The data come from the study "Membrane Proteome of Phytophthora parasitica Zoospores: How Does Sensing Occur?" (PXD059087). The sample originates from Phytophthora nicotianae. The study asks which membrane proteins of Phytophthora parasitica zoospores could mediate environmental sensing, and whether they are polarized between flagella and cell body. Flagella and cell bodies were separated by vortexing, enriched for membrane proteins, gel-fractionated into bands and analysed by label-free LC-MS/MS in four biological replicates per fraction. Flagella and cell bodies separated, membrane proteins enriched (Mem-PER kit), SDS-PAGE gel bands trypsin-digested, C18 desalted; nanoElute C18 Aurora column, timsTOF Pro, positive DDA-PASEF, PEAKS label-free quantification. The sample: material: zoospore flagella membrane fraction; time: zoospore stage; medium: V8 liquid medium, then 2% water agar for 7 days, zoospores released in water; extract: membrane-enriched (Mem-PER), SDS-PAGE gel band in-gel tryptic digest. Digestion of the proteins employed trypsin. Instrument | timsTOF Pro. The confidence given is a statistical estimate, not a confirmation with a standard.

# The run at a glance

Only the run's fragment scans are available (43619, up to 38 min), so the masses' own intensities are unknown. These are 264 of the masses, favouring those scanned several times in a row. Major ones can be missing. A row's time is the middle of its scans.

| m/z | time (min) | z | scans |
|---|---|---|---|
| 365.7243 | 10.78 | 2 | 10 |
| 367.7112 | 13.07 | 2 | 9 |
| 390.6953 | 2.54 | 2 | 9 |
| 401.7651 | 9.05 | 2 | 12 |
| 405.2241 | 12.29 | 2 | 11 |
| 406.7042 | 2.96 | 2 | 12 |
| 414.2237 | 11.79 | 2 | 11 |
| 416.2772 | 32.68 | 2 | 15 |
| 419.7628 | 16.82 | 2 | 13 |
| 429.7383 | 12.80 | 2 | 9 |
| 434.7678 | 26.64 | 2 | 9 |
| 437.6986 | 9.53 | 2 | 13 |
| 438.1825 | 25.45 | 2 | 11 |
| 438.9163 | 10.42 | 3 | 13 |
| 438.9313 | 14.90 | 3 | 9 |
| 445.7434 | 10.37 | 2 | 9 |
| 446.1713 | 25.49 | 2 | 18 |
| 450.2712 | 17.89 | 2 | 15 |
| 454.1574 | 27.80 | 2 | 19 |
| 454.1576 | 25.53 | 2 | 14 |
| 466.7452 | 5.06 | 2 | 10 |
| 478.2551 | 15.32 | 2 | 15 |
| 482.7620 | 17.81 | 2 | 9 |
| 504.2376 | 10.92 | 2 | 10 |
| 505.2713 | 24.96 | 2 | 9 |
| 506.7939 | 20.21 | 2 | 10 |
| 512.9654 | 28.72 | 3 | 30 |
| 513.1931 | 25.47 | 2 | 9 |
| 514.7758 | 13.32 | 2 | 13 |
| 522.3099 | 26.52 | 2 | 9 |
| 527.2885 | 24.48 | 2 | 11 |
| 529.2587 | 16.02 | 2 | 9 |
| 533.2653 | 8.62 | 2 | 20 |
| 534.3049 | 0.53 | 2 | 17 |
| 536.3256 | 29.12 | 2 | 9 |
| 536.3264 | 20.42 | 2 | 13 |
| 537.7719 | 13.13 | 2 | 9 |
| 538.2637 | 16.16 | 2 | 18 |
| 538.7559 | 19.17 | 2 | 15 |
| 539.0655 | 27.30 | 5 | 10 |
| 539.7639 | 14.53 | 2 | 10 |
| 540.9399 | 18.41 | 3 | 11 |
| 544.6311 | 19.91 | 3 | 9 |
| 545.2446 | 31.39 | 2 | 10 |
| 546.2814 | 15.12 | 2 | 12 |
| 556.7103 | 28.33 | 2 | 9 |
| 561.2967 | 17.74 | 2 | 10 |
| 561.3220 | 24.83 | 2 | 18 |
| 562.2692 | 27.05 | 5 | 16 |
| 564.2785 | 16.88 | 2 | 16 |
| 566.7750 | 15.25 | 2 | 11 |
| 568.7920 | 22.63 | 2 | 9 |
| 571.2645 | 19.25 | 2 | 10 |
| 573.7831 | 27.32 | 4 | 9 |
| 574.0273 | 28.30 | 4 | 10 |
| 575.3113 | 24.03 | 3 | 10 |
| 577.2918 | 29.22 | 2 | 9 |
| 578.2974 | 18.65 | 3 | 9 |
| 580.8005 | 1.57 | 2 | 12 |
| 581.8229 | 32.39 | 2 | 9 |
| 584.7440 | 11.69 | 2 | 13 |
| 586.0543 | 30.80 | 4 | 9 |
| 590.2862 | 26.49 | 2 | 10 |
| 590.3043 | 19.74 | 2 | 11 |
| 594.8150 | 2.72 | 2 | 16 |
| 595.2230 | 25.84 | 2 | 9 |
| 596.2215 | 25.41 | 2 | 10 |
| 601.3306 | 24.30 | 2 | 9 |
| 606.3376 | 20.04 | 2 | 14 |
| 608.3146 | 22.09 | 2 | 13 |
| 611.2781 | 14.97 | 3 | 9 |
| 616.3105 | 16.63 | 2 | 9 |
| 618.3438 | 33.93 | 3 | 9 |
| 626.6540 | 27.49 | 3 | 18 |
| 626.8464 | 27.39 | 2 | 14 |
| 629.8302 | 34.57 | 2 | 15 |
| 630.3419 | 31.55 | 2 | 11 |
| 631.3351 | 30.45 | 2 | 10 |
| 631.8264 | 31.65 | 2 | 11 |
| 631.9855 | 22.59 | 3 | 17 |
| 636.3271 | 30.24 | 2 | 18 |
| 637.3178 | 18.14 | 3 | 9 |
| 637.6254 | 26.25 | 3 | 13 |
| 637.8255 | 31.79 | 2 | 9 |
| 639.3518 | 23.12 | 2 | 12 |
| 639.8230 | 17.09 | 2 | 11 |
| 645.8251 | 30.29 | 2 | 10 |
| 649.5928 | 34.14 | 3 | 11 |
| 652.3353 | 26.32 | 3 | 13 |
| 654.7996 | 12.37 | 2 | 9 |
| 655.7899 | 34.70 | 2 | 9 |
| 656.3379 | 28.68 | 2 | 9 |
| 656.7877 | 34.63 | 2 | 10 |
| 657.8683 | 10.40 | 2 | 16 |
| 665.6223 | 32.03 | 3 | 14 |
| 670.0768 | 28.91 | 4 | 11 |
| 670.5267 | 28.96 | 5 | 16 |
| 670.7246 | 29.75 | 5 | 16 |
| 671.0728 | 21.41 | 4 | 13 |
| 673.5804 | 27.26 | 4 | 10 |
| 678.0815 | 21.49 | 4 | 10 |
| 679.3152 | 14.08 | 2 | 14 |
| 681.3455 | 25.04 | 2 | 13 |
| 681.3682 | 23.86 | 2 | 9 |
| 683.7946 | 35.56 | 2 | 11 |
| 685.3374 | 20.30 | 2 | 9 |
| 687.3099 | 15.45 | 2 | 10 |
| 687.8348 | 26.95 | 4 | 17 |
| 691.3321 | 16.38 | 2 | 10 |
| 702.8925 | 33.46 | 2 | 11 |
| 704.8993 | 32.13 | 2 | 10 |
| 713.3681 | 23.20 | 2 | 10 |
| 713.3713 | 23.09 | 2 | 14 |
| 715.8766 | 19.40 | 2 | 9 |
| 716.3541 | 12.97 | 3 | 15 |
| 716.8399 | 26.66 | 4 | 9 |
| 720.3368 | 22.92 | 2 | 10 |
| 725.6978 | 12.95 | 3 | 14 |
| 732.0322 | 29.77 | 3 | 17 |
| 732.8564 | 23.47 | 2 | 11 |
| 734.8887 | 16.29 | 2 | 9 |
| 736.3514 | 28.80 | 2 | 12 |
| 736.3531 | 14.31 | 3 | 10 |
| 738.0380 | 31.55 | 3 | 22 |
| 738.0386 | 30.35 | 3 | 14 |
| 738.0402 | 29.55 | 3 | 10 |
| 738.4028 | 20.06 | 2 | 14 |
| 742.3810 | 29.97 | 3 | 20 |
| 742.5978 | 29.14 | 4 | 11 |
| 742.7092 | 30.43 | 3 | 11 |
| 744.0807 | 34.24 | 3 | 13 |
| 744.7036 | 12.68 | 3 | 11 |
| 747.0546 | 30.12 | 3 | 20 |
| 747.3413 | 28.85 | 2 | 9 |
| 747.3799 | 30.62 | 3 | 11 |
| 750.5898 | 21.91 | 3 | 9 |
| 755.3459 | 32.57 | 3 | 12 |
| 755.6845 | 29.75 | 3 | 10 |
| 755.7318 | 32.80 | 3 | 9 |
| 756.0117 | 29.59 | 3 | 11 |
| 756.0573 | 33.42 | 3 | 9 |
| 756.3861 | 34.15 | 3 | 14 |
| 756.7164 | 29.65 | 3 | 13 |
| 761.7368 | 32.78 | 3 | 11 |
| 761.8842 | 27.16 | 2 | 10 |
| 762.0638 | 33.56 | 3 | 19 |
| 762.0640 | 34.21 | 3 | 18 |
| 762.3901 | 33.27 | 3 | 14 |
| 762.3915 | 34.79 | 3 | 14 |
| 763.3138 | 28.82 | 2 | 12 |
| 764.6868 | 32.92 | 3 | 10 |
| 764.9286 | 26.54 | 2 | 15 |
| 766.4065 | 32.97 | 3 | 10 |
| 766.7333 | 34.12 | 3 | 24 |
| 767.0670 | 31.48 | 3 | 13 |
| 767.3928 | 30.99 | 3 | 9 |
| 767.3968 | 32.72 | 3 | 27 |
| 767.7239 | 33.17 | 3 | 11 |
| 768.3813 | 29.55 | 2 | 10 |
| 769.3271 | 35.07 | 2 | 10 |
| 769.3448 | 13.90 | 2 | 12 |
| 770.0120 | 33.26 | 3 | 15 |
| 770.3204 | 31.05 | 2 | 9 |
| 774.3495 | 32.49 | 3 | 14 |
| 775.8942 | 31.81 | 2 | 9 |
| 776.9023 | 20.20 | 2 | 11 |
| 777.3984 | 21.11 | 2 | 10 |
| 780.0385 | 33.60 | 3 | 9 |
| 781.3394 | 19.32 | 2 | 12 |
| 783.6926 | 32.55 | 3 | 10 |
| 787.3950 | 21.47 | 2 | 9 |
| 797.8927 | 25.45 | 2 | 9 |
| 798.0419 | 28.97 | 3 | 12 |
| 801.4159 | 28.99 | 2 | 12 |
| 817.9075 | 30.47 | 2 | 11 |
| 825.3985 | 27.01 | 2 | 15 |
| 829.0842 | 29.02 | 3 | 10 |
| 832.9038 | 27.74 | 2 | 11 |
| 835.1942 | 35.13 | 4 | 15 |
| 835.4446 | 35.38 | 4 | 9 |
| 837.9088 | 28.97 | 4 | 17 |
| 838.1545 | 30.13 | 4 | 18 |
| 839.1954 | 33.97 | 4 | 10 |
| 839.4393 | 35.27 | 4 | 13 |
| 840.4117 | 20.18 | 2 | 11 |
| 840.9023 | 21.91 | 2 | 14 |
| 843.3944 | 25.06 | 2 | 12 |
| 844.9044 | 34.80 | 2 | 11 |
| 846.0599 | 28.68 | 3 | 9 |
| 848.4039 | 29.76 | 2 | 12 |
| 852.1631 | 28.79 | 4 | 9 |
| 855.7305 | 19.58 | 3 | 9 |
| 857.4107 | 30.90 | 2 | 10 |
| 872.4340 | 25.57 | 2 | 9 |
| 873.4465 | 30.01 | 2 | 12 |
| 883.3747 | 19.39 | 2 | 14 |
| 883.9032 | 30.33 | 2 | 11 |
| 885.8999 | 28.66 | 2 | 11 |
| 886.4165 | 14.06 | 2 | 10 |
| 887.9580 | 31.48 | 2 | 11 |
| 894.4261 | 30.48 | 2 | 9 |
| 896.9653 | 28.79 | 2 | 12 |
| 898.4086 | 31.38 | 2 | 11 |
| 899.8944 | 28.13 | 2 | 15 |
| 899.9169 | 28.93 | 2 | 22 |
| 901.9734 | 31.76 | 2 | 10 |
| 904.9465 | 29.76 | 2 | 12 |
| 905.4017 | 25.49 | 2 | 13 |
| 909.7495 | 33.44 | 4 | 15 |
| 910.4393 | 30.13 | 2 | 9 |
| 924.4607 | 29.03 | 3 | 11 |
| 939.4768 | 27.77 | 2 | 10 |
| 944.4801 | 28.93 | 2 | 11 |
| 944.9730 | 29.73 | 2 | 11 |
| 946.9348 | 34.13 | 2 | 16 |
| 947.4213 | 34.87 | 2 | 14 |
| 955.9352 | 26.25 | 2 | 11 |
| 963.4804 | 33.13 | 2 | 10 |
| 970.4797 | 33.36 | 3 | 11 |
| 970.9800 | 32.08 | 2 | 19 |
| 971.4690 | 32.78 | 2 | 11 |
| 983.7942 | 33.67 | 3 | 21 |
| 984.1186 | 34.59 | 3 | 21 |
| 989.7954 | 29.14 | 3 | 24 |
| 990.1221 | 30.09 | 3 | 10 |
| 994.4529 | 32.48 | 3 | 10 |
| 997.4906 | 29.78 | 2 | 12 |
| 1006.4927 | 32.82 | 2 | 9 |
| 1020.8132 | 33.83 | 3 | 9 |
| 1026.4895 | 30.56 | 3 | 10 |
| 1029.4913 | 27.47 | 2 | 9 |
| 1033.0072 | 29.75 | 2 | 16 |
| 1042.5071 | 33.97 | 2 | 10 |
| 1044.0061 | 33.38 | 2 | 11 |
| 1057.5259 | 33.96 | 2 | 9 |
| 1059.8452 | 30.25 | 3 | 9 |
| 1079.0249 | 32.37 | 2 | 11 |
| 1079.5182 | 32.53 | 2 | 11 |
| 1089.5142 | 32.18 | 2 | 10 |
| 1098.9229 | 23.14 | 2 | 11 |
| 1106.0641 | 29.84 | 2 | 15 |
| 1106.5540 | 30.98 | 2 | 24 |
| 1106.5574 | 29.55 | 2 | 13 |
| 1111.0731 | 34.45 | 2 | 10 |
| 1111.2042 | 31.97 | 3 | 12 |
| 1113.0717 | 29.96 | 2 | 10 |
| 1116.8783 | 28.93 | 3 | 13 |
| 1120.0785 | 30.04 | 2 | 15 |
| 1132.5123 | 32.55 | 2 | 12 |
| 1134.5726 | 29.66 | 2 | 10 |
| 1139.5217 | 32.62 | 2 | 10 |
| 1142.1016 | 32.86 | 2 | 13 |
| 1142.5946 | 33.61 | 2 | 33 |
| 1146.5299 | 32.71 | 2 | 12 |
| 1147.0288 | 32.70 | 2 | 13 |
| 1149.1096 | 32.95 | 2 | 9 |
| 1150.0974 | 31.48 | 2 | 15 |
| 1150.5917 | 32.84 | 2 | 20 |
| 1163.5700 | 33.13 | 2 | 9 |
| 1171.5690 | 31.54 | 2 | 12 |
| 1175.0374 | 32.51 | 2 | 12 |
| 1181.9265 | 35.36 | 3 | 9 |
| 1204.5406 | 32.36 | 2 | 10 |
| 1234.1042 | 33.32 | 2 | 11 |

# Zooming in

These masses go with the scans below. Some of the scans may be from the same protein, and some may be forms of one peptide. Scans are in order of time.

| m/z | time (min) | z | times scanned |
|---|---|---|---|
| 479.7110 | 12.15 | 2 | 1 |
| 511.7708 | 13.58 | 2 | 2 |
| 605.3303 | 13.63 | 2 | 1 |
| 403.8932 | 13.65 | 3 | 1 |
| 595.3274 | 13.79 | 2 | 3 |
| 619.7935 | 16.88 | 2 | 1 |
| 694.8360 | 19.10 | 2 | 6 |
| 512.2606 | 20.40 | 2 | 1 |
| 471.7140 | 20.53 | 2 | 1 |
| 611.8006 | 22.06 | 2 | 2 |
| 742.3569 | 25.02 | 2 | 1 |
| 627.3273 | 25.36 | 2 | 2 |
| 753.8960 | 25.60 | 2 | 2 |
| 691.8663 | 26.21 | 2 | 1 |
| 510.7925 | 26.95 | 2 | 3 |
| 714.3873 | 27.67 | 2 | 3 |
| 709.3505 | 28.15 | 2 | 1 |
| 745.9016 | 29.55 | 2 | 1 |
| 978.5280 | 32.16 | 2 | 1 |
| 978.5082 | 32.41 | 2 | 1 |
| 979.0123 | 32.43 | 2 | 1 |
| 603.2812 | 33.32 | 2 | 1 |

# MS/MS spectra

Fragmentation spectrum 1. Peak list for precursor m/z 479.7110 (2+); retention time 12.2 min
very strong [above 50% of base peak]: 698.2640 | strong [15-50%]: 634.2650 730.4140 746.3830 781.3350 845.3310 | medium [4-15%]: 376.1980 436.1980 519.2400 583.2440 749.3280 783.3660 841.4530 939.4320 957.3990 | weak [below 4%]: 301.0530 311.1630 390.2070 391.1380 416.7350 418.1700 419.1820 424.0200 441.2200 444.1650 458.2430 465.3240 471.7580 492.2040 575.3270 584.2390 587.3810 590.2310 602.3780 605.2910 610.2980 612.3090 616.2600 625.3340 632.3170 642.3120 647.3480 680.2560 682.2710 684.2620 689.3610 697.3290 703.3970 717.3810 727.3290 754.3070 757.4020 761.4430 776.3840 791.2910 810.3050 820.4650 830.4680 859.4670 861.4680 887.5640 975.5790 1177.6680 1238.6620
Peak identities: y(3) +TC[Carbamidomethyl]R = 436.1980; y(4) +M[Oxidation] = 583.2440; y(5) +D = 698.2640; y(6) +F = 845.3310; y(5)-CH4SO = 634.2650; y(5)-H2O = 680.2560; y(6)-CH4SO = 781.3350
Proposed sequence: LFDM[Oxidation]TC[Carbamidomethyl]R [fairly confident, 95%]
From: Proteasome subunit alpha type-3 (AM587_10014140, W2GAZ9)

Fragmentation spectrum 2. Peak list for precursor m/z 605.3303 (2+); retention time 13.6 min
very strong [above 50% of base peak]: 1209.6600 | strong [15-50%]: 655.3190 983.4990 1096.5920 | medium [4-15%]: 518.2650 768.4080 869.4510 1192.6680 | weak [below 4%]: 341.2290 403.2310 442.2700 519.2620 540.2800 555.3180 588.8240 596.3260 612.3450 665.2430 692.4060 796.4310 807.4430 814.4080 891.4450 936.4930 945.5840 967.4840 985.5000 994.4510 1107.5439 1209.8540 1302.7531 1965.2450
Peak identities: y(3) +EVR = 403.2310; y(4) +D = 518.2650; y(5) +H = 655.3190; y(6) +L = 768.4080; y(7) +T = 869.4510; y(8) +N = 983.4990; y(9) +L = 1096.5920; b(4) = 442.2700; b(6) +LH = 692.4060; b(7) +D = 807.4430; b(8) +E = 936.4930; y(9)-NH3^2 = 540.2800; precursor-H2O^2 = 596.3260
Proposed sequence: ILNTLHDEVR [confident, 99%]
From: Proteasome subunit alpha type-3 (AM587_10014140, W2GAZ9)

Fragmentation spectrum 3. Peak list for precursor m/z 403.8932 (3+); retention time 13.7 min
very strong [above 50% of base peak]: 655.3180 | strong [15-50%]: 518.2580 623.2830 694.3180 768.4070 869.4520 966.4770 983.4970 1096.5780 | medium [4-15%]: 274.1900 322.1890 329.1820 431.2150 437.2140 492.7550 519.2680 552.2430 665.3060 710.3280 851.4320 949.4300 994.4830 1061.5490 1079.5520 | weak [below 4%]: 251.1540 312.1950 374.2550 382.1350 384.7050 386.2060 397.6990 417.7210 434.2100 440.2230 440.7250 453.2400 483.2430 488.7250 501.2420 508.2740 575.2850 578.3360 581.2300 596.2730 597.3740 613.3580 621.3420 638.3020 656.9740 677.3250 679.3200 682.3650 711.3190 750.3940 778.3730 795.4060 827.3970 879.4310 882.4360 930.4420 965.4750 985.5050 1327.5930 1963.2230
Same neutral mass as scan 2, at another charge and at about the same time. Shared peaks include scan 2's y(4), y(5), y(6), y(7), y(8) and y(9).
Peak identities: y(2) +VR = 274.1900; y(4) +DE = 518.2580; y(5) +H = 655.3180; y(6) +L = 768.4070; y(6)^2 = 384.7050; y(7) +T = 869.4520; y(8) +N = 983.4970; y(9) +L = 1096.5780; y(3)-NH3 = 386.2060; y(6)-H2O = 750.3940; y(7)-H2O = 851.4320; y(8)-H2O = 965.4750; y(8)-NH3 = 966.4770; y(8)-H2O^2 = 483.2430; y(9)-NH3 = 1079.5520; int. LNT = 329.1820; int. HDE = 382.1350
Proposed sequence: ILNTLHDEVR [confident, 99%]
From: Proteasome subunit alpha type-3 (AM587_10014140, W2GAZ9)
Probable second peptide in the scan: LAADDFR (2+), giving y(2) = 322.1890; y(3) = 437.2140; y(4) = 552.2430; y(5) = 623.2830; y(6) = 694.3180

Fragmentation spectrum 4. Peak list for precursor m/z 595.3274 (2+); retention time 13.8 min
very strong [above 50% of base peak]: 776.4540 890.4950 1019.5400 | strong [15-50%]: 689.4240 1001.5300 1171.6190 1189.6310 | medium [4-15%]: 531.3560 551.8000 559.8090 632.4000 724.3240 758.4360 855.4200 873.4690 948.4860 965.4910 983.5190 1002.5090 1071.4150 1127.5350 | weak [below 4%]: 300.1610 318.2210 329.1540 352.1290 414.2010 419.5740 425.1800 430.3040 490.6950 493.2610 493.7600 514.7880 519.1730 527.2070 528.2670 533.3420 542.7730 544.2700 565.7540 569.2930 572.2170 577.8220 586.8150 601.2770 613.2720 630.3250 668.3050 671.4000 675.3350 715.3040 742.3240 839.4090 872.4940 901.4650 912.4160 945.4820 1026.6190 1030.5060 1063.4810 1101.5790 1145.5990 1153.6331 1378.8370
Peak identities: y(4) = 430.3040; y(5) +T = 531.3560; y(6) +T = 632.4000; y(7) +G = 689.4240; y(8) +S = 776.4540; y(9) +N = 890.4950; y(10) +E = 1019.5400; y(11)^2 +V = 559.8090; b(3) +AVE = 300.1610; b(4) +N = 414.2010; y(8)-H2O = 758.4360; y(9)-H2O = 872.4940; y(9)-NH3 = 873.4690; y(10)-H2O = 1001.5300; y(10)-NH3 = 1002.5090; y(11)-NH3 = 1101.5790; b(9)-H2O = 855.4200; precursor-NH3^2 = 586.8150
Proposed sequence: AVENSGTTIGIK [confident, 99%]
From: Proteasome subunit alpha type-3 (AM587_10014140, W2GAZ9)

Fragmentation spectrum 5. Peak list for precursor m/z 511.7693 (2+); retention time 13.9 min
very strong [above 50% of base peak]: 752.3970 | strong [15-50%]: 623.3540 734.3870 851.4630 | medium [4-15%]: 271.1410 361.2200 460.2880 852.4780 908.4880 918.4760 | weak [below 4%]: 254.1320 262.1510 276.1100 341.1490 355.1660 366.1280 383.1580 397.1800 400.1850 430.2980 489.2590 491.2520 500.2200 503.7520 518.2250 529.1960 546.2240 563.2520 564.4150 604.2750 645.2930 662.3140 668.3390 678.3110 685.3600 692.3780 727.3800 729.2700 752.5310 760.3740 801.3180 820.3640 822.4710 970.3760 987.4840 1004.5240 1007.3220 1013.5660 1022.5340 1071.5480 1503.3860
Peak identities: y(2) +SR = 262.1510; y(3) +V = 361.2200; y(4) +V = 460.2880; y(5) +Y = 623.3540; y(6) +E = 752.3970; y(7) +V = 851.4630; y(8) +G = 908.4880; b(3) +NGV = 271.1410; b(4) +E = 400.1850; b(5) +Y = 563.2520; b(6) +V = 662.3140; y(6)-H2O = 734.3870; b(4)-NH3 = 383.1580; b(5)-NH3 = 546.2240; b(6)-NH3 = 645.2930; precursor = 1022.5340; int. VEYV = 491.2520
Proposed sequence: NGVEYVVSR [confident, 99%]
From: NADH dehydrogenase iron-sulfur protein 7 (AM587_10000696, W2HUF9)

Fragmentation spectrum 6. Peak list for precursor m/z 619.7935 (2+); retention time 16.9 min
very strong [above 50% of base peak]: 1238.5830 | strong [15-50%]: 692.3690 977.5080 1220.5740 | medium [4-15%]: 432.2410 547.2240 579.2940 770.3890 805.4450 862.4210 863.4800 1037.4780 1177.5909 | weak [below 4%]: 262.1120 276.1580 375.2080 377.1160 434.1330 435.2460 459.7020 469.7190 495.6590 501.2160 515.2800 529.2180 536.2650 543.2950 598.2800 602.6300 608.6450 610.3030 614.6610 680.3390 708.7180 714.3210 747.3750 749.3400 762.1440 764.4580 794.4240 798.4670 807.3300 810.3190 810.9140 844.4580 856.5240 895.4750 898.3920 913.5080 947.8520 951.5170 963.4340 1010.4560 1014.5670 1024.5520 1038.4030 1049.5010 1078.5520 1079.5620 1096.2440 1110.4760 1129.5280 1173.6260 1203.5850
Peak identities: y(2) +EK = 276.1580; y(4) +GV = 432.2410; y(5) +M[Oxidation] = 579.2940; y(6) +I = 692.3690; y(7) +I = 805.4450; y(9) +DG = 977.5080; y(10) +T = 1078.5520; b(3) +C[Carbamidomethyl]TD = 377.1160; b(4) +G = 434.1330; b(5) +I = 547.2240; b(7) +IM[Oxidation] = 807.3300; b(9) +GV = 963.4340; y(8)-H2O = 844.4580; y(9)-CH4SO = 913.5080; b(5)-H2O = 529.2180; precursor = 1238.5830
Proposed sequence: C[Carbamidomethyl]TDGIIM[Oxidation]GVEK [confident, 99%]
From: Proteasome subunit alpha type-3 (AM587_10014140, W2GAZ9)

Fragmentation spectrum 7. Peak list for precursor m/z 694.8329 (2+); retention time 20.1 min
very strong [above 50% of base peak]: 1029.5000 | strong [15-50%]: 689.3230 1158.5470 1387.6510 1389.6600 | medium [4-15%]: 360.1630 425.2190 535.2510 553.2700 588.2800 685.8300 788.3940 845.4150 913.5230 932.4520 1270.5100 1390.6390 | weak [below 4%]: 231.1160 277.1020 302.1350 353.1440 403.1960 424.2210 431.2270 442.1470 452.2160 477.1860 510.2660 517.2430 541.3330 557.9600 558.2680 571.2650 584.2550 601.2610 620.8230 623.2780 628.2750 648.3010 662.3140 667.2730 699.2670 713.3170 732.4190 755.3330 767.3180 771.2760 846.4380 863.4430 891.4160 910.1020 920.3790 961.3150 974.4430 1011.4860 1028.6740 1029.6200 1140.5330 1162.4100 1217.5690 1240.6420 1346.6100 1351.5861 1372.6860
Peak identities: y(3) +SYR = 425.2190; y(4) +Y = 588.2800; y(5) +T = 689.3230; y(6) +V = 788.3940; y(7) +G = 845.4150; y(8) +S = 932.4520; y(9) +P = 1029.5000; y(10) +E = 1158.5470; b(2) +MV = 231.1160; b(3) +E = 360.1630; b(6) +PSG = 601.2610; y(9)-H2O = 1011.4860; y(10)-H2O = 1140.5330; y(10)-NH3^2 = 571.2650; precursor-H2O^2 = 685.8300
Proposed sequence: MVEPSGVTYSYR [confident, 99%]
From: Proteasome subunit alpha type-3 (AM587_10014140, W2GAZ9)

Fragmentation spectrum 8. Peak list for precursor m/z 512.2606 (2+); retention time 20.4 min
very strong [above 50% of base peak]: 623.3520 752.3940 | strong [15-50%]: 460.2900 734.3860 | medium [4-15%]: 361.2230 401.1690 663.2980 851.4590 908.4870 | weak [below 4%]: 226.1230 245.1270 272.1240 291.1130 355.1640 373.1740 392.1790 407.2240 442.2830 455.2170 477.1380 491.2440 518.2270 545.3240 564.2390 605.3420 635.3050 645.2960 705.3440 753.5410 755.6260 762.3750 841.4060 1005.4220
Against scan 5, the neutral mass is about 0.98 Da heavier. Shared peaks include scan 5's y(3), y(4), y(5), y(6), y(7) and y(8). Shifted by that mass: scan 5's b(3) to 272.1240, b(4) to 401.1690, b(5) to 564.2390, b(6) to 663.2980.
Peak identities: y(3) +VSR = 361.2230; y(4) +V = 460.2900; y(5) +Y = 623.3520; y(6) +E = 752.3940; y(7) +V = 851.4590; y(8) +G = 908.4870; b(3) +N[Deamidated]GV = 272.1240; b(4) +E = 401.1690; b(5) +Y = 564.2390; b(6) +V = 663.2980; b(7) +V = 762.3750; y(2)-NH3 = 245.1270; y(4)-H2O = 442.2830; y(5)-H2O = 605.3420; y(6)-H2O = 734.3860; b(6)-H2O = 645.2960; a(4) = 373.1740; a(6) = 635.3050
Proposed sequence: N[Deamidated]GVEYVVSR [confident, 99%]
From: NADH dehydrogenase iron-sulfur protein 7 (AM587_10000696, W2HUF9)

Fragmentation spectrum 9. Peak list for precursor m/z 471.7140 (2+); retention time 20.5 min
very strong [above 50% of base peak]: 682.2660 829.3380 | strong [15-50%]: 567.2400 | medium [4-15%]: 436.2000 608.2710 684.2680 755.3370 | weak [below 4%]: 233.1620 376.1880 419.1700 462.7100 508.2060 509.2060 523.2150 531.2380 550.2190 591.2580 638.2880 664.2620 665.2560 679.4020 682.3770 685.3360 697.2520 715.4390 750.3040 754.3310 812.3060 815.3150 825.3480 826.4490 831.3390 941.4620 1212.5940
Against scan 1, the neutral mass is about 15.99 Da lighter. Shared peaks include scan 1's y(3). Shifted by that mass: scan 1's y(4) to 567.2400, y(5) to 682.2660, y(6) to 829.3380.
Peak identities: y(3) +TC[Carbamidomethyl]R = 436.2000; y(4) +M = 567.2400; y(5) +D = 682.2660; y(6) +F = 829.3380; b(3) +LFD = 376.1880; b(5) +MT = 608.2710; y(3)-NH3 = 419.1700; y(4)-NH3 = 550.2190; y(5)-H2O = 664.2620; y(6)-NH3 = 812.3060; b(6)-H2O = 750.3040; a(2) = 233.1620; precursor-H2O^2 = 462.7100
Proposed sequence: LFDMTC[Carbamidomethyl]R [confident, 99%]
From: Proteasome subunit alpha type-3 (AM587_10014140, W2GAZ9)

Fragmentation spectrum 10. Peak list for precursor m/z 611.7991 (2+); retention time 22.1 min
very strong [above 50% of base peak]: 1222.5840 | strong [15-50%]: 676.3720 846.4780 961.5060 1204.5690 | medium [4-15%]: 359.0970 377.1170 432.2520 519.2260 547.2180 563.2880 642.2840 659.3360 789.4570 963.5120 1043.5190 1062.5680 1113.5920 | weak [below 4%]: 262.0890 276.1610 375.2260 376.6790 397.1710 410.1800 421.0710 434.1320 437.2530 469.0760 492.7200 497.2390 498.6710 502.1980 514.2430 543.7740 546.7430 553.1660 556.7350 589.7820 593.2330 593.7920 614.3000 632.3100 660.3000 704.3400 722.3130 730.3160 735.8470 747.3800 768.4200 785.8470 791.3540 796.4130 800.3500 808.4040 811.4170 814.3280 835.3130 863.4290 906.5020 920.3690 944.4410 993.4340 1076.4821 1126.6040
Compared with scan 6, the neutral mass is about 15.99 Da lighter. The peaks in common include scan 6's b(3), b(4), b(5) and y(4). Moved by the same mass: scan 6's b(7) to 791.3540, y(6) to 676.3720, y(7) to 789.4570, y(9) to 961.5060, y(10) to 1062.5680.
Peak identities: y(3) +VEK = 375.2260; y(4) +G = 432.2520; y(5) +M = 563.2880; y(6) +I = 676.3720; y(7) +I = 789.4570; y(8) +G = 846.4780; y(9) +D = 961.5060; y(10) +T = 1062.5680; b(2) +C[Carbamidomethyl]T = 262.0890; b(3) +D = 377.1170; b(4) +G = 434.1320; b(5) +I = 547.2180; b(6) +I = 660.3000; b(7) +M = 791.3540; b(10) +GVE = 1076.4821; y(6)-NH3 = 659.3360; b(3)-H2O = 359.0970; b(6)-H2O = 642.2840; a(5) = 519.2260; a(6) = 632.3100; precursor = 1222.5840
Proposed sequence: C[Carbamidomethyl]TDGIIMGVEK [confident, 99%]
From: Proteasome subunit alpha type-3 (AM587_10014140, W2GAZ9)

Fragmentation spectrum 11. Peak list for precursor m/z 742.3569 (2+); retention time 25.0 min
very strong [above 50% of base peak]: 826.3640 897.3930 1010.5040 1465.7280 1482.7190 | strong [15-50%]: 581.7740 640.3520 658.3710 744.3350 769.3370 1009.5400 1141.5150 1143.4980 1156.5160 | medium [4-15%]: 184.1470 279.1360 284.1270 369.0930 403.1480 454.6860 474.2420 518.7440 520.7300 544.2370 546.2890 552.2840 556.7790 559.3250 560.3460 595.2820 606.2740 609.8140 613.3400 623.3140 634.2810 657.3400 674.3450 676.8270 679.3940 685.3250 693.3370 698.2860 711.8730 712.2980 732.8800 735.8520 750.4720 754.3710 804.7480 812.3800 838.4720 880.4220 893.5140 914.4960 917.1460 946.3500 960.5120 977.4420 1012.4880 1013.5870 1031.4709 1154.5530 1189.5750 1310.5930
Peak identities: y(5) = 606.2740; y(6) +Y = 769.3370; y(7) +G = 826.3640; y(8) +A = 897.3930; y(10) +ML = 1141.5150; b(5) = 474.2420; b(7) +LA = 658.3710; b(7)-H2O = 640.3520
Proposed sequence: GTAIMLAGYDQDTK [leaning, 65%]
From: Proteasome subunit alpha type-3 (AM587_10014140, W2GAZ9), if the peptide is right

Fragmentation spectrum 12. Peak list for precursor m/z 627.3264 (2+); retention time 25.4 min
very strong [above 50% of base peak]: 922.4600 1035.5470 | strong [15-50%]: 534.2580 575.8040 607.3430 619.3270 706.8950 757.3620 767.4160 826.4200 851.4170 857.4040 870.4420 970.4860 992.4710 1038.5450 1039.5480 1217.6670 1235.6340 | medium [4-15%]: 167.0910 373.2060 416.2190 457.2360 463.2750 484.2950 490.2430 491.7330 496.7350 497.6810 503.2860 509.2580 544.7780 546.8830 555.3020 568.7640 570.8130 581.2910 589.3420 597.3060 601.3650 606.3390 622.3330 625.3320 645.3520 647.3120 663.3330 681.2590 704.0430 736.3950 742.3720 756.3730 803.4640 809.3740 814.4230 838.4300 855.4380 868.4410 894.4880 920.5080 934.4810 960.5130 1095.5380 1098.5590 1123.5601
Peak identities: y(5) = 607.3430; y(6) +E = 736.3950; y(7) +D = 851.4170; y(8) +A = 922.4600; y(9) +L = 1035.5470; b(6) = 647.3120; y(5)-H2O = 589.3420
Proposed sequence: AFLADEPVTYK [confident, 98%]
From: aspartate-semialdehyde dehydrogenase (L915_18978, W2FTT9)

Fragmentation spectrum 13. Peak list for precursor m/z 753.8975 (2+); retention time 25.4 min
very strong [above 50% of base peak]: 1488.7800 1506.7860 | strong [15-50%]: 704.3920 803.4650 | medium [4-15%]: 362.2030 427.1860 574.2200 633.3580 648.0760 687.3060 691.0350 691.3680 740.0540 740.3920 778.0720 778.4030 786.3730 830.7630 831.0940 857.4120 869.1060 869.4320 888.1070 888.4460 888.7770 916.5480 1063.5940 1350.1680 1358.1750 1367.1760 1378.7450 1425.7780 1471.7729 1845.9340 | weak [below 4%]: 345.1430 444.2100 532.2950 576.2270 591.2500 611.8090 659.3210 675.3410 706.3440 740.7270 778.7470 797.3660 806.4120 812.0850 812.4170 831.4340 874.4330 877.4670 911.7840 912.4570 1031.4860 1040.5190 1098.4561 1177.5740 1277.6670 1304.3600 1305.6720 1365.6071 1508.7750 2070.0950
Peak identities: y(3) +TNK = 362.2030; y(6) +GTL = 633.3580; y(7) +A = 704.3920; y(8) +V = 803.4650; y(9) +I = 916.5480; y(10) +M[Oxidation] = 1063.5940; y(10)^2 = 532.2950; y(12) +DV = 1277.6670; y(13) +T = 1378.7450; b(3) +QTD = 345.1430; b(4) +V = 444.2100; b(5) +M[Oxidation] = 591.2500; b(8) +IVA = 874.4330; b(4)-NH3 = 427.1860; b(5)-NH3 = 574.2200; b(6)-NH3 = 687.3060; b(7)-NH3 = 786.3730; b(8)-NH3 = 857.4120; precursor = 1506.7860
Proposed sequence: QTDVM[Oxidation]IVAGTLTNK [confident, 99%]
From: NADH dehydrogenase iron-sulfur protein 7 (AM587_10000696, W2HUF9)

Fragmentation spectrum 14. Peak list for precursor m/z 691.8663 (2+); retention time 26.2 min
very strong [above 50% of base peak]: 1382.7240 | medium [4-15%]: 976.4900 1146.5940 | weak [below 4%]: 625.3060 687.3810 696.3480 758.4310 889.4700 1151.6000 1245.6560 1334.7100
Peak identities: y(7) = 687.3810; y(9) +MA = 889.4700; y(10) +S = 976.4900; y(12) +GL = 1146.5940; y(13) +V = 1245.6560; b(6) = 625.3060; b(7) +A = 696.3480; b(12) = 1151.6000; precursor = 1382.7240
Proposed sequence: HVGLSMAGLVADGR [confident, 99%]
From: Proteasome subunit alpha type-3 (AM587_10014140, W2GAZ9)

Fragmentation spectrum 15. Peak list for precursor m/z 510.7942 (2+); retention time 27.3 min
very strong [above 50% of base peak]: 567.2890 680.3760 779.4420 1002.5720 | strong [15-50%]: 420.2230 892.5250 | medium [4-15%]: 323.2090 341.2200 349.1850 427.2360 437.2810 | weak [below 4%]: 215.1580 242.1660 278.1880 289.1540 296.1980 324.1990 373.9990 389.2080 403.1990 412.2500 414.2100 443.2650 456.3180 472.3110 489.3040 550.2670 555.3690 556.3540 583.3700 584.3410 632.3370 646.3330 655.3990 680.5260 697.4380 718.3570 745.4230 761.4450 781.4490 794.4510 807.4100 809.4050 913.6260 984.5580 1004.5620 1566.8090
Peak identities: y(3) +SSR = 349.1850; y(4) +A = 420.2230; y(5) +F = 567.2890; y(6) +L = 680.3760; y(7) +V = 779.4420; y(8) +L = 892.5250; b(3) +QLV = 341.2200; y(4)-NH3 = 403.1990; y(5)-NH3 = 550.2670; b(3)-H2O = 323.2090; b(4)-NH3 = 437.2810; b(5)-H2O = 583.3700; b(5)-NH3 = 584.3410
Proposed sequence: QLVLFASSR [confident, 99%]
From: aspartate-semialdehyde dehydrogenase (L915_18978, W2FTT9)

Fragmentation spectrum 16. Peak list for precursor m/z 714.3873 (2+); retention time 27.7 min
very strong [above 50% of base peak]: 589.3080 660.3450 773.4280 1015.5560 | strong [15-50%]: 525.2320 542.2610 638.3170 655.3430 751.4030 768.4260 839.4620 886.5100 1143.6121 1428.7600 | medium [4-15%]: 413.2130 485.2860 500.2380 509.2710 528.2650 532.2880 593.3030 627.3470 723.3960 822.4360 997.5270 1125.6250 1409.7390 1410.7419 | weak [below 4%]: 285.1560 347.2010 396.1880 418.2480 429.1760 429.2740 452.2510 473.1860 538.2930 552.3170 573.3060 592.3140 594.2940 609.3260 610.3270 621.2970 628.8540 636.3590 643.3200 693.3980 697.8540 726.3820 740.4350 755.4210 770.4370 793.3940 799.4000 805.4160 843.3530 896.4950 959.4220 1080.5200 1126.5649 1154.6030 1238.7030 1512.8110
Peak identities: y(3) +TAR = 347.2010; y(4) +A = 418.2480; y(5) +N = 532.2880; y(6) +G = 589.3080; y(7) +A = 660.3450; y(8) +L = 773.4280; y(9) +L = 886.5100; y(10) +E = 1015.5560; y(11) +Q = 1143.6121; y(12)^2 +I = 628.8540; b(3) +GNI = 285.1560; b(4) +Q = 413.2130; b(5) +E = 542.2610; b(6) +L = 655.3430; b(7) +L = 768.4260; b(8) +A = 839.4620; b(9) +G = 896.4950; y(7)-NH3 = 643.3200; y(8)-H2O = 755.4210; y(12)-H2O = 1238.7030; b(4)-NH3 = 396.1880; b(5)-NH3 = 525.2320; b(6)-NH3 = 638.3170; b(7)-NH3 = 751.4030; b(8)-NH3 = 822.4360; a(6) = 627.3470; a(7) = 740.4350
Proposed sequence: GNIQELLAGNATAR [confident, 99%]
From: NADH dehydrogenase iron-sulfur protein 7 (AM587_10000696, W2HUF9)

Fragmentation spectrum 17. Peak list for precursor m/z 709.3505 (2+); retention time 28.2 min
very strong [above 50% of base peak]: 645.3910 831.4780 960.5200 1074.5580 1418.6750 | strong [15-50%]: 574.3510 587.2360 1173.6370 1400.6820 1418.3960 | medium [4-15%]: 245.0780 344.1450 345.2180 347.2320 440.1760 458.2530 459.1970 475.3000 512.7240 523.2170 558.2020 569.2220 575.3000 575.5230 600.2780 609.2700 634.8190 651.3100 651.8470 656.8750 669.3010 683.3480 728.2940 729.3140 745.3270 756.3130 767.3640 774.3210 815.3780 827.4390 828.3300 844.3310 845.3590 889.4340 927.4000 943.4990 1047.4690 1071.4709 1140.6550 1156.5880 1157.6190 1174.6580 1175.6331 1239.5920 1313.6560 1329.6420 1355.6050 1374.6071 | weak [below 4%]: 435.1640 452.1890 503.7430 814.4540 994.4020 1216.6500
Peak identities: y(3) +SIK = 347.2320; y(5) +VQ = 574.3510; y(6) +A = 645.3910; y(7) +W = 831.4780; y(8) +E = 960.5200; y(9) +N = 1074.5580; y(10) +V = 1173.6370; y(11)^2 +E = 651.8470; b(2) +DE = 245.0780; b(3) +V = 344.1450; b(5) +NE = 587.2360; b(7) +WA = 844.3310; b(9) +VQ = 1071.4709; y(4)-NH3 = 458.2530; y(7)-NH3 = 814.4540; y(8)-NH3 = 943.4990; y(10)-NH3 = 1156.5880; b(4)-H2O = 440.1760; b(5)-H2O = 569.2220
Proposed sequence: DEVNEWAVQSIK [confident, 99%]
From: Proteasome subunit alpha type-3 (AM587_10014140, W2GAZ9)

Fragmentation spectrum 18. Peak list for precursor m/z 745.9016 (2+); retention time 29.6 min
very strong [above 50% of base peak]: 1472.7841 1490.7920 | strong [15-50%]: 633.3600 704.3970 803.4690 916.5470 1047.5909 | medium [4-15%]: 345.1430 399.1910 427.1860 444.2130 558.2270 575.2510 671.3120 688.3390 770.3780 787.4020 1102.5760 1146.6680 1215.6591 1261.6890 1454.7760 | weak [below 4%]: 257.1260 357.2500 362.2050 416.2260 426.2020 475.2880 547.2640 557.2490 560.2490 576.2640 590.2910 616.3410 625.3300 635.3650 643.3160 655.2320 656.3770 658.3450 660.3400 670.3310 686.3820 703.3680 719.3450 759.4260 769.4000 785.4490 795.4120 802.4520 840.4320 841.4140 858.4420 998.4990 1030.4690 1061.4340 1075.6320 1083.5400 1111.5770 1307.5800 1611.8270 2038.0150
Against scan 13, the neutral mass is about 15.99 Da lighter. The peaks in common include that scan's b(3), b(4), y(3), y(6), y(7), y(8) and y(9). Moved by the same mass: scan 13's b(5) to 575.2510, b(8) to 858.4420, y(10) to 1047.5909, y(12) to 1261.6890.
Peak identities: y(3) +TNK = 362.2050; y(4) +L = 475.2880; y(6) +GT = 633.3600; y(7) +A = 704.3970; y(8) +V = 803.4690; y(9) +I = 916.5470; y(10) +M = 1047.5909; y(11) +V = 1146.6680; y(12) +D = 1261.6890; b(3) +QTD = 345.1430; b(4) +V = 444.2130; b(5) +M = 575.2510; b(6) +I = 688.3390; b(7) +V = 787.4020; b(8) +A = 858.4420; y(6)-NH3 = 616.3410; y(7)-H2O = 686.3820; y(8)-H2O = 785.4490; b(4)-H2O = 426.2020; b(4)-NH3 = 427.1860; b(5)-H2O = 557.2490; b(5)-NH3 = 558.2270; b(6)-H2O = 670.3310; b(6)-NH3 = 671.3120; b(7)-H2O = 769.4000; b(7)-NH3 = 770.3780; b(8)-H2O = 840.4320; b(8)-NH3 = 841.4140; b(10)-H2O = 998.4990; b(11)-H2O = 1111.5770; a(6) = 660.3400; precursor = 1490.7920
Proposed sequence: QTDVMIVAGTLTNK [confident, 99%]
From: NADH dehydrogenase iron-sulfur protein 7 (AM587_10000696, W2HUF9)

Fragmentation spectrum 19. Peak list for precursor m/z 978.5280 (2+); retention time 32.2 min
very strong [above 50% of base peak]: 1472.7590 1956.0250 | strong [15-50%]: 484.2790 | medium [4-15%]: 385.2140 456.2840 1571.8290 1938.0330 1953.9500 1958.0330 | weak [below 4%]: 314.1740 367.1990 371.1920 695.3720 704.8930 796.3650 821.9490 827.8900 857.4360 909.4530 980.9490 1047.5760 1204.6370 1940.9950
Peak identities: y(7) = 796.3650; y(8) +I = 909.4530; y(11) +PVV = 1204.6370; y(14) +PNG = 1472.7590; y(15) +V = 1571.8290; y(16)^2 +A = 821.9490; b(3) +ELA = 314.1740; b(4) +A = 385.2140; b(5) +V = 484.2790; b(7) +PN = 695.3720; b(11) = 1047.5760; b(4)-H2O = 367.1990; a(5) = 456.2840; precursor = 1956.0250
Proposed sequence: ELAAVPNGPVVIDNSSAFR [fairly confident, 90%]
From: aspartate-semialdehyde dehydrogenase (L915_18978, W2FTT9)

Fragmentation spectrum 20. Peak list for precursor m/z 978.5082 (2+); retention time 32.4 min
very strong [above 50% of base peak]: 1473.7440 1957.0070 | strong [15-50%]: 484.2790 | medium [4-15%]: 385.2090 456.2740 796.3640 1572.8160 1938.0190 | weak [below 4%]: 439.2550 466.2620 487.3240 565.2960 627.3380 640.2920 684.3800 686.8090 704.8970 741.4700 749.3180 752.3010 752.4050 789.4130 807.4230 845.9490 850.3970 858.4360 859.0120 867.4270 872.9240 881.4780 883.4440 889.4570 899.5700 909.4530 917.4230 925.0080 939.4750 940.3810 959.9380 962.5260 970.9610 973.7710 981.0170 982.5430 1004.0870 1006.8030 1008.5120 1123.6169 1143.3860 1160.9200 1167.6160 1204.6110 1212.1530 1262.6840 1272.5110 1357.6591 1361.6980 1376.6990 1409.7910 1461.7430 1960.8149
Same precursor as scan 19 and at about the same time. The peaks in common include that scan's b(4), b(5), y(7), y(8) and y(11).
Peak identities: y(7) = 796.3640; y(8) +I = 909.4530; y(9) +V = 1008.5120; y(11) +PV = 1204.6110; b(4) = 385.2090; b(5) +V = 484.2790; b(8) +PNG = 752.4050; b(5)-H2O = 466.2620
Proposed sequence: ELAAVPNGPVVIDNSSAFR [fairly confident, 90%]
From: aspartate-semialdehyde dehydrogenase (L915_18978, W2FTT9)

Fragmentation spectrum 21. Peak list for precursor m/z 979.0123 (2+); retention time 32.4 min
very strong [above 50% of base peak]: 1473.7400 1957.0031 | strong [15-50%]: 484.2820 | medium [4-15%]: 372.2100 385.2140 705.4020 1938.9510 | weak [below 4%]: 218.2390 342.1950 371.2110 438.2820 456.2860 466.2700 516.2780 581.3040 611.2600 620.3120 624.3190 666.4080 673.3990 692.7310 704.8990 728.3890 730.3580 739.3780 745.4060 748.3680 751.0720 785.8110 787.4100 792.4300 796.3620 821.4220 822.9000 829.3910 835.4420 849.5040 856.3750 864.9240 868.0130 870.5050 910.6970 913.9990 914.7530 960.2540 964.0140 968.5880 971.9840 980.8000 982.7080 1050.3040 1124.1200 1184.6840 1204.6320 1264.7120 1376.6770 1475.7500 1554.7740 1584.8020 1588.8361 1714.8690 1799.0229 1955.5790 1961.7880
Peak identities: y(7) = 796.3620; y(11) = 1204.6320; y(13) +N[Deamidated]G = 1376.6770; y(14) +P = 1473.7400; y(17) +AAV = 1714.8690; b(4) = 385.2140; b(5) +V = 484.2820; y(15)-H2O = 1554.7740; b(5)-H2O = 466.2700; a(5) = 456.2860; precursor = 1957.0031
Proposed sequence: ELAAVPN[Deamidated]GPVVIDNSSAFR [doubtful, 35%]
From: aspartate-semialdehyde dehydrogenase (L915_18978, W2FTT9), if the peptide is right

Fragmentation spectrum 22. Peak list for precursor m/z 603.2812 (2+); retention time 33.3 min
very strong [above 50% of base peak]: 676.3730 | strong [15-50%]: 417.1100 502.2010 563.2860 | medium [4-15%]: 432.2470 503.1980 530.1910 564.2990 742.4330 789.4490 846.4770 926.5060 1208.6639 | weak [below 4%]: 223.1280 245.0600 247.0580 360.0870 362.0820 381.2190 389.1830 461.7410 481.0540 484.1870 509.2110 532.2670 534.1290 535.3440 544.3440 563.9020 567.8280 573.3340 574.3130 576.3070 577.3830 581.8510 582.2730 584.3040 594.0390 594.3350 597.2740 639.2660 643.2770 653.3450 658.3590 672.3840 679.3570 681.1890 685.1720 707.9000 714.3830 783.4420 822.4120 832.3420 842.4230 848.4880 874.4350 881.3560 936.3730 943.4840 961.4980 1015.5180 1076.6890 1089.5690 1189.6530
Compared with scan 10, this peptide measures about 17.04 Da lighter. Recurring here: that scan's y(4), y(5), y(6), y(7), y(8) and y(9). Shifted by that mass: scan 10's b(2) to 245.0600, b(3) to 360.0870, b(5) to 530.1910, b(6) to 643.2770.
Peak identities: y(4) = 432.2470; y(5) +M = 563.2860; y(6) +I = 676.3730; y(7) +I = 789.4490; y(8) +G = 846.4770; y(9) +D = 961.4980; b(2) +C[Pyro-carbamidomethyl]T = 245.0600; b(3) +D = 360.0870; b(4) +G = 417.1100; b(5) +I = 530.1910; b(6) +I = 643.2770; y(6)-H2O = 658.3590; y(9)-H2O = 943.4840; a(5) = 502.2010
Proposed sequence: C[Pyro-carbamidomethyl]TDGIIMGVEK [leaning, 75%]
From: Proteasome subunit alpha type-3 (AM587_10014140, W2GAZ9), if the peptide is right

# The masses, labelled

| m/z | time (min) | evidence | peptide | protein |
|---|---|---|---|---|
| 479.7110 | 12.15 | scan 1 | LFDM[Oxidation]TC[Carbamidomethyl]R | Proteasome subunit alpha type-3 (W2GAZ9) |
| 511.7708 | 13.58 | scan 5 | NGVEYVVSR | NADH dehydrogenase iron-sulfur protein 7 (W2HUF9) |
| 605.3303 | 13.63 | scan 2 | ILNTLHDEVR | Proteasome subunit alpha type-3 (W2GAZ9) |
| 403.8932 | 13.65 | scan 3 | ILNTLHDEVR | Proteasome subunit alpha type-3 (W2GAZ9) |
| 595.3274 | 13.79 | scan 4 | AVENSGTTIGIK | Proteasome subunit alpha type-3 (W2GAZ9) |
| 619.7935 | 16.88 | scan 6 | C[Carbamidomethyl]TDGIIM[Oxidation]GVEK | Proteasome subunit alpha type-3 (W2GAZ9) |
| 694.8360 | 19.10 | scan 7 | MVEPSGVTYSYR | Proteasome subunit alpha type-3 (W2GAZ9) |
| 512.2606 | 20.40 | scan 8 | N[Deamidated]GVEYVVSR | NADH dehydrogenase iron-sulfur protein 7 (W2HUF9) |
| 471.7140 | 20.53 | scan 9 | LFDMTC[Carbamidomethyl]R | Proteasome subunit alpha type-3 (W2GAZ9) |
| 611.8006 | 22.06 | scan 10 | C[Carbamidomethyl]TDGIIMGVEK | Proteasome subunit alpha type-3 (W2GAZ9) |
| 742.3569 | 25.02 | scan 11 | GTAIMLAGYDQDTK (uncertain) | Proteasome subunit alpha type-3 (W2GAZ9), if the peptide is right |
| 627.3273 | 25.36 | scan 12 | AFLADEPVTYK | aspartate-semialdehyde dehydrogenase (W2FTT9) |
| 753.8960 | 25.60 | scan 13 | QTDVM[Oxidation]IVAGTLTNK | NADH dehydrogenase iron-sulfur protein 7 (W2HUF9) |
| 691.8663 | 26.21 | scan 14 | HVGLSMAGLVADGR | Proteasome subunit alpha type-3 (W2GAZ9) |
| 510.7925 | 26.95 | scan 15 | QLVLFASSR | aspartate-semialdehyde dehydrogenase (W2FTT9) |
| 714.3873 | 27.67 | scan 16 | GNIQELLAGNATAR | NADH dehydrogenase iron-sulfur protein 7 (W2HUF9) |
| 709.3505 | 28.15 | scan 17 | DEVNEWAVQSIK | Proteasome subunit alpha type-3 (W2GAZ9) |
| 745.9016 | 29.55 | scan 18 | QTDVMIVAGTLTNK | NADH dehydrogenase iron-sulfur protein 7 (W2HUF9) |
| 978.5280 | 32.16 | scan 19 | ELAAVPNGPVVIDNSSAFR | aspartate-semialdehyde dehydrogenase (W2FTT9) |
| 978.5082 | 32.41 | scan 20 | ELAAVPNGPVVIDNSSAFR | aspartate-semialdehyde dehydrogenase (W2FTT9) |
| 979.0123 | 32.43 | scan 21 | ELAAVPN[Deamidated]GPVVIDNSSAFR (only a guess) | aspartate-semialdehyde dehydrogenase (W2FTT9), if the peptide is right |
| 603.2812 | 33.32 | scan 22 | C[Pyro-carbamidomethyl]TDGIIMGVEK (uncertain) | Proteasome subunit alpha type-3 (W2GAZ9), if the peptide is right |

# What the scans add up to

- Scans 1, 2, 3, 4, 6, 7, 9, 10, 14 and 17: 7 peptides of Proteasome subunit alpha type-3 (AM587_10014140, W2GAZ9). These scans cover residues 30-52, 73-86, 152-163, 183-189, 198-207 and 234-245 of its 258 residues. Scans 11 and 22 may belong here too.
- Scans 5, 8, 13, 16 and 18: 3 peptides of NADH dehydrogenase iron-sulfur protein 7 (AM587_10000696, W2HUF9). These scans cover residues 36-58 and 108-121 of its 205 residues.
- Scans 12, 15, 19 and 20: 3 peptides of aspartate-semialdehyde dehydrogenase (L915_18978, W2FTT9). These scans cover residues 35-43, 87-105 and 186-196 of its 392 residues. Scan 21 may belong here too.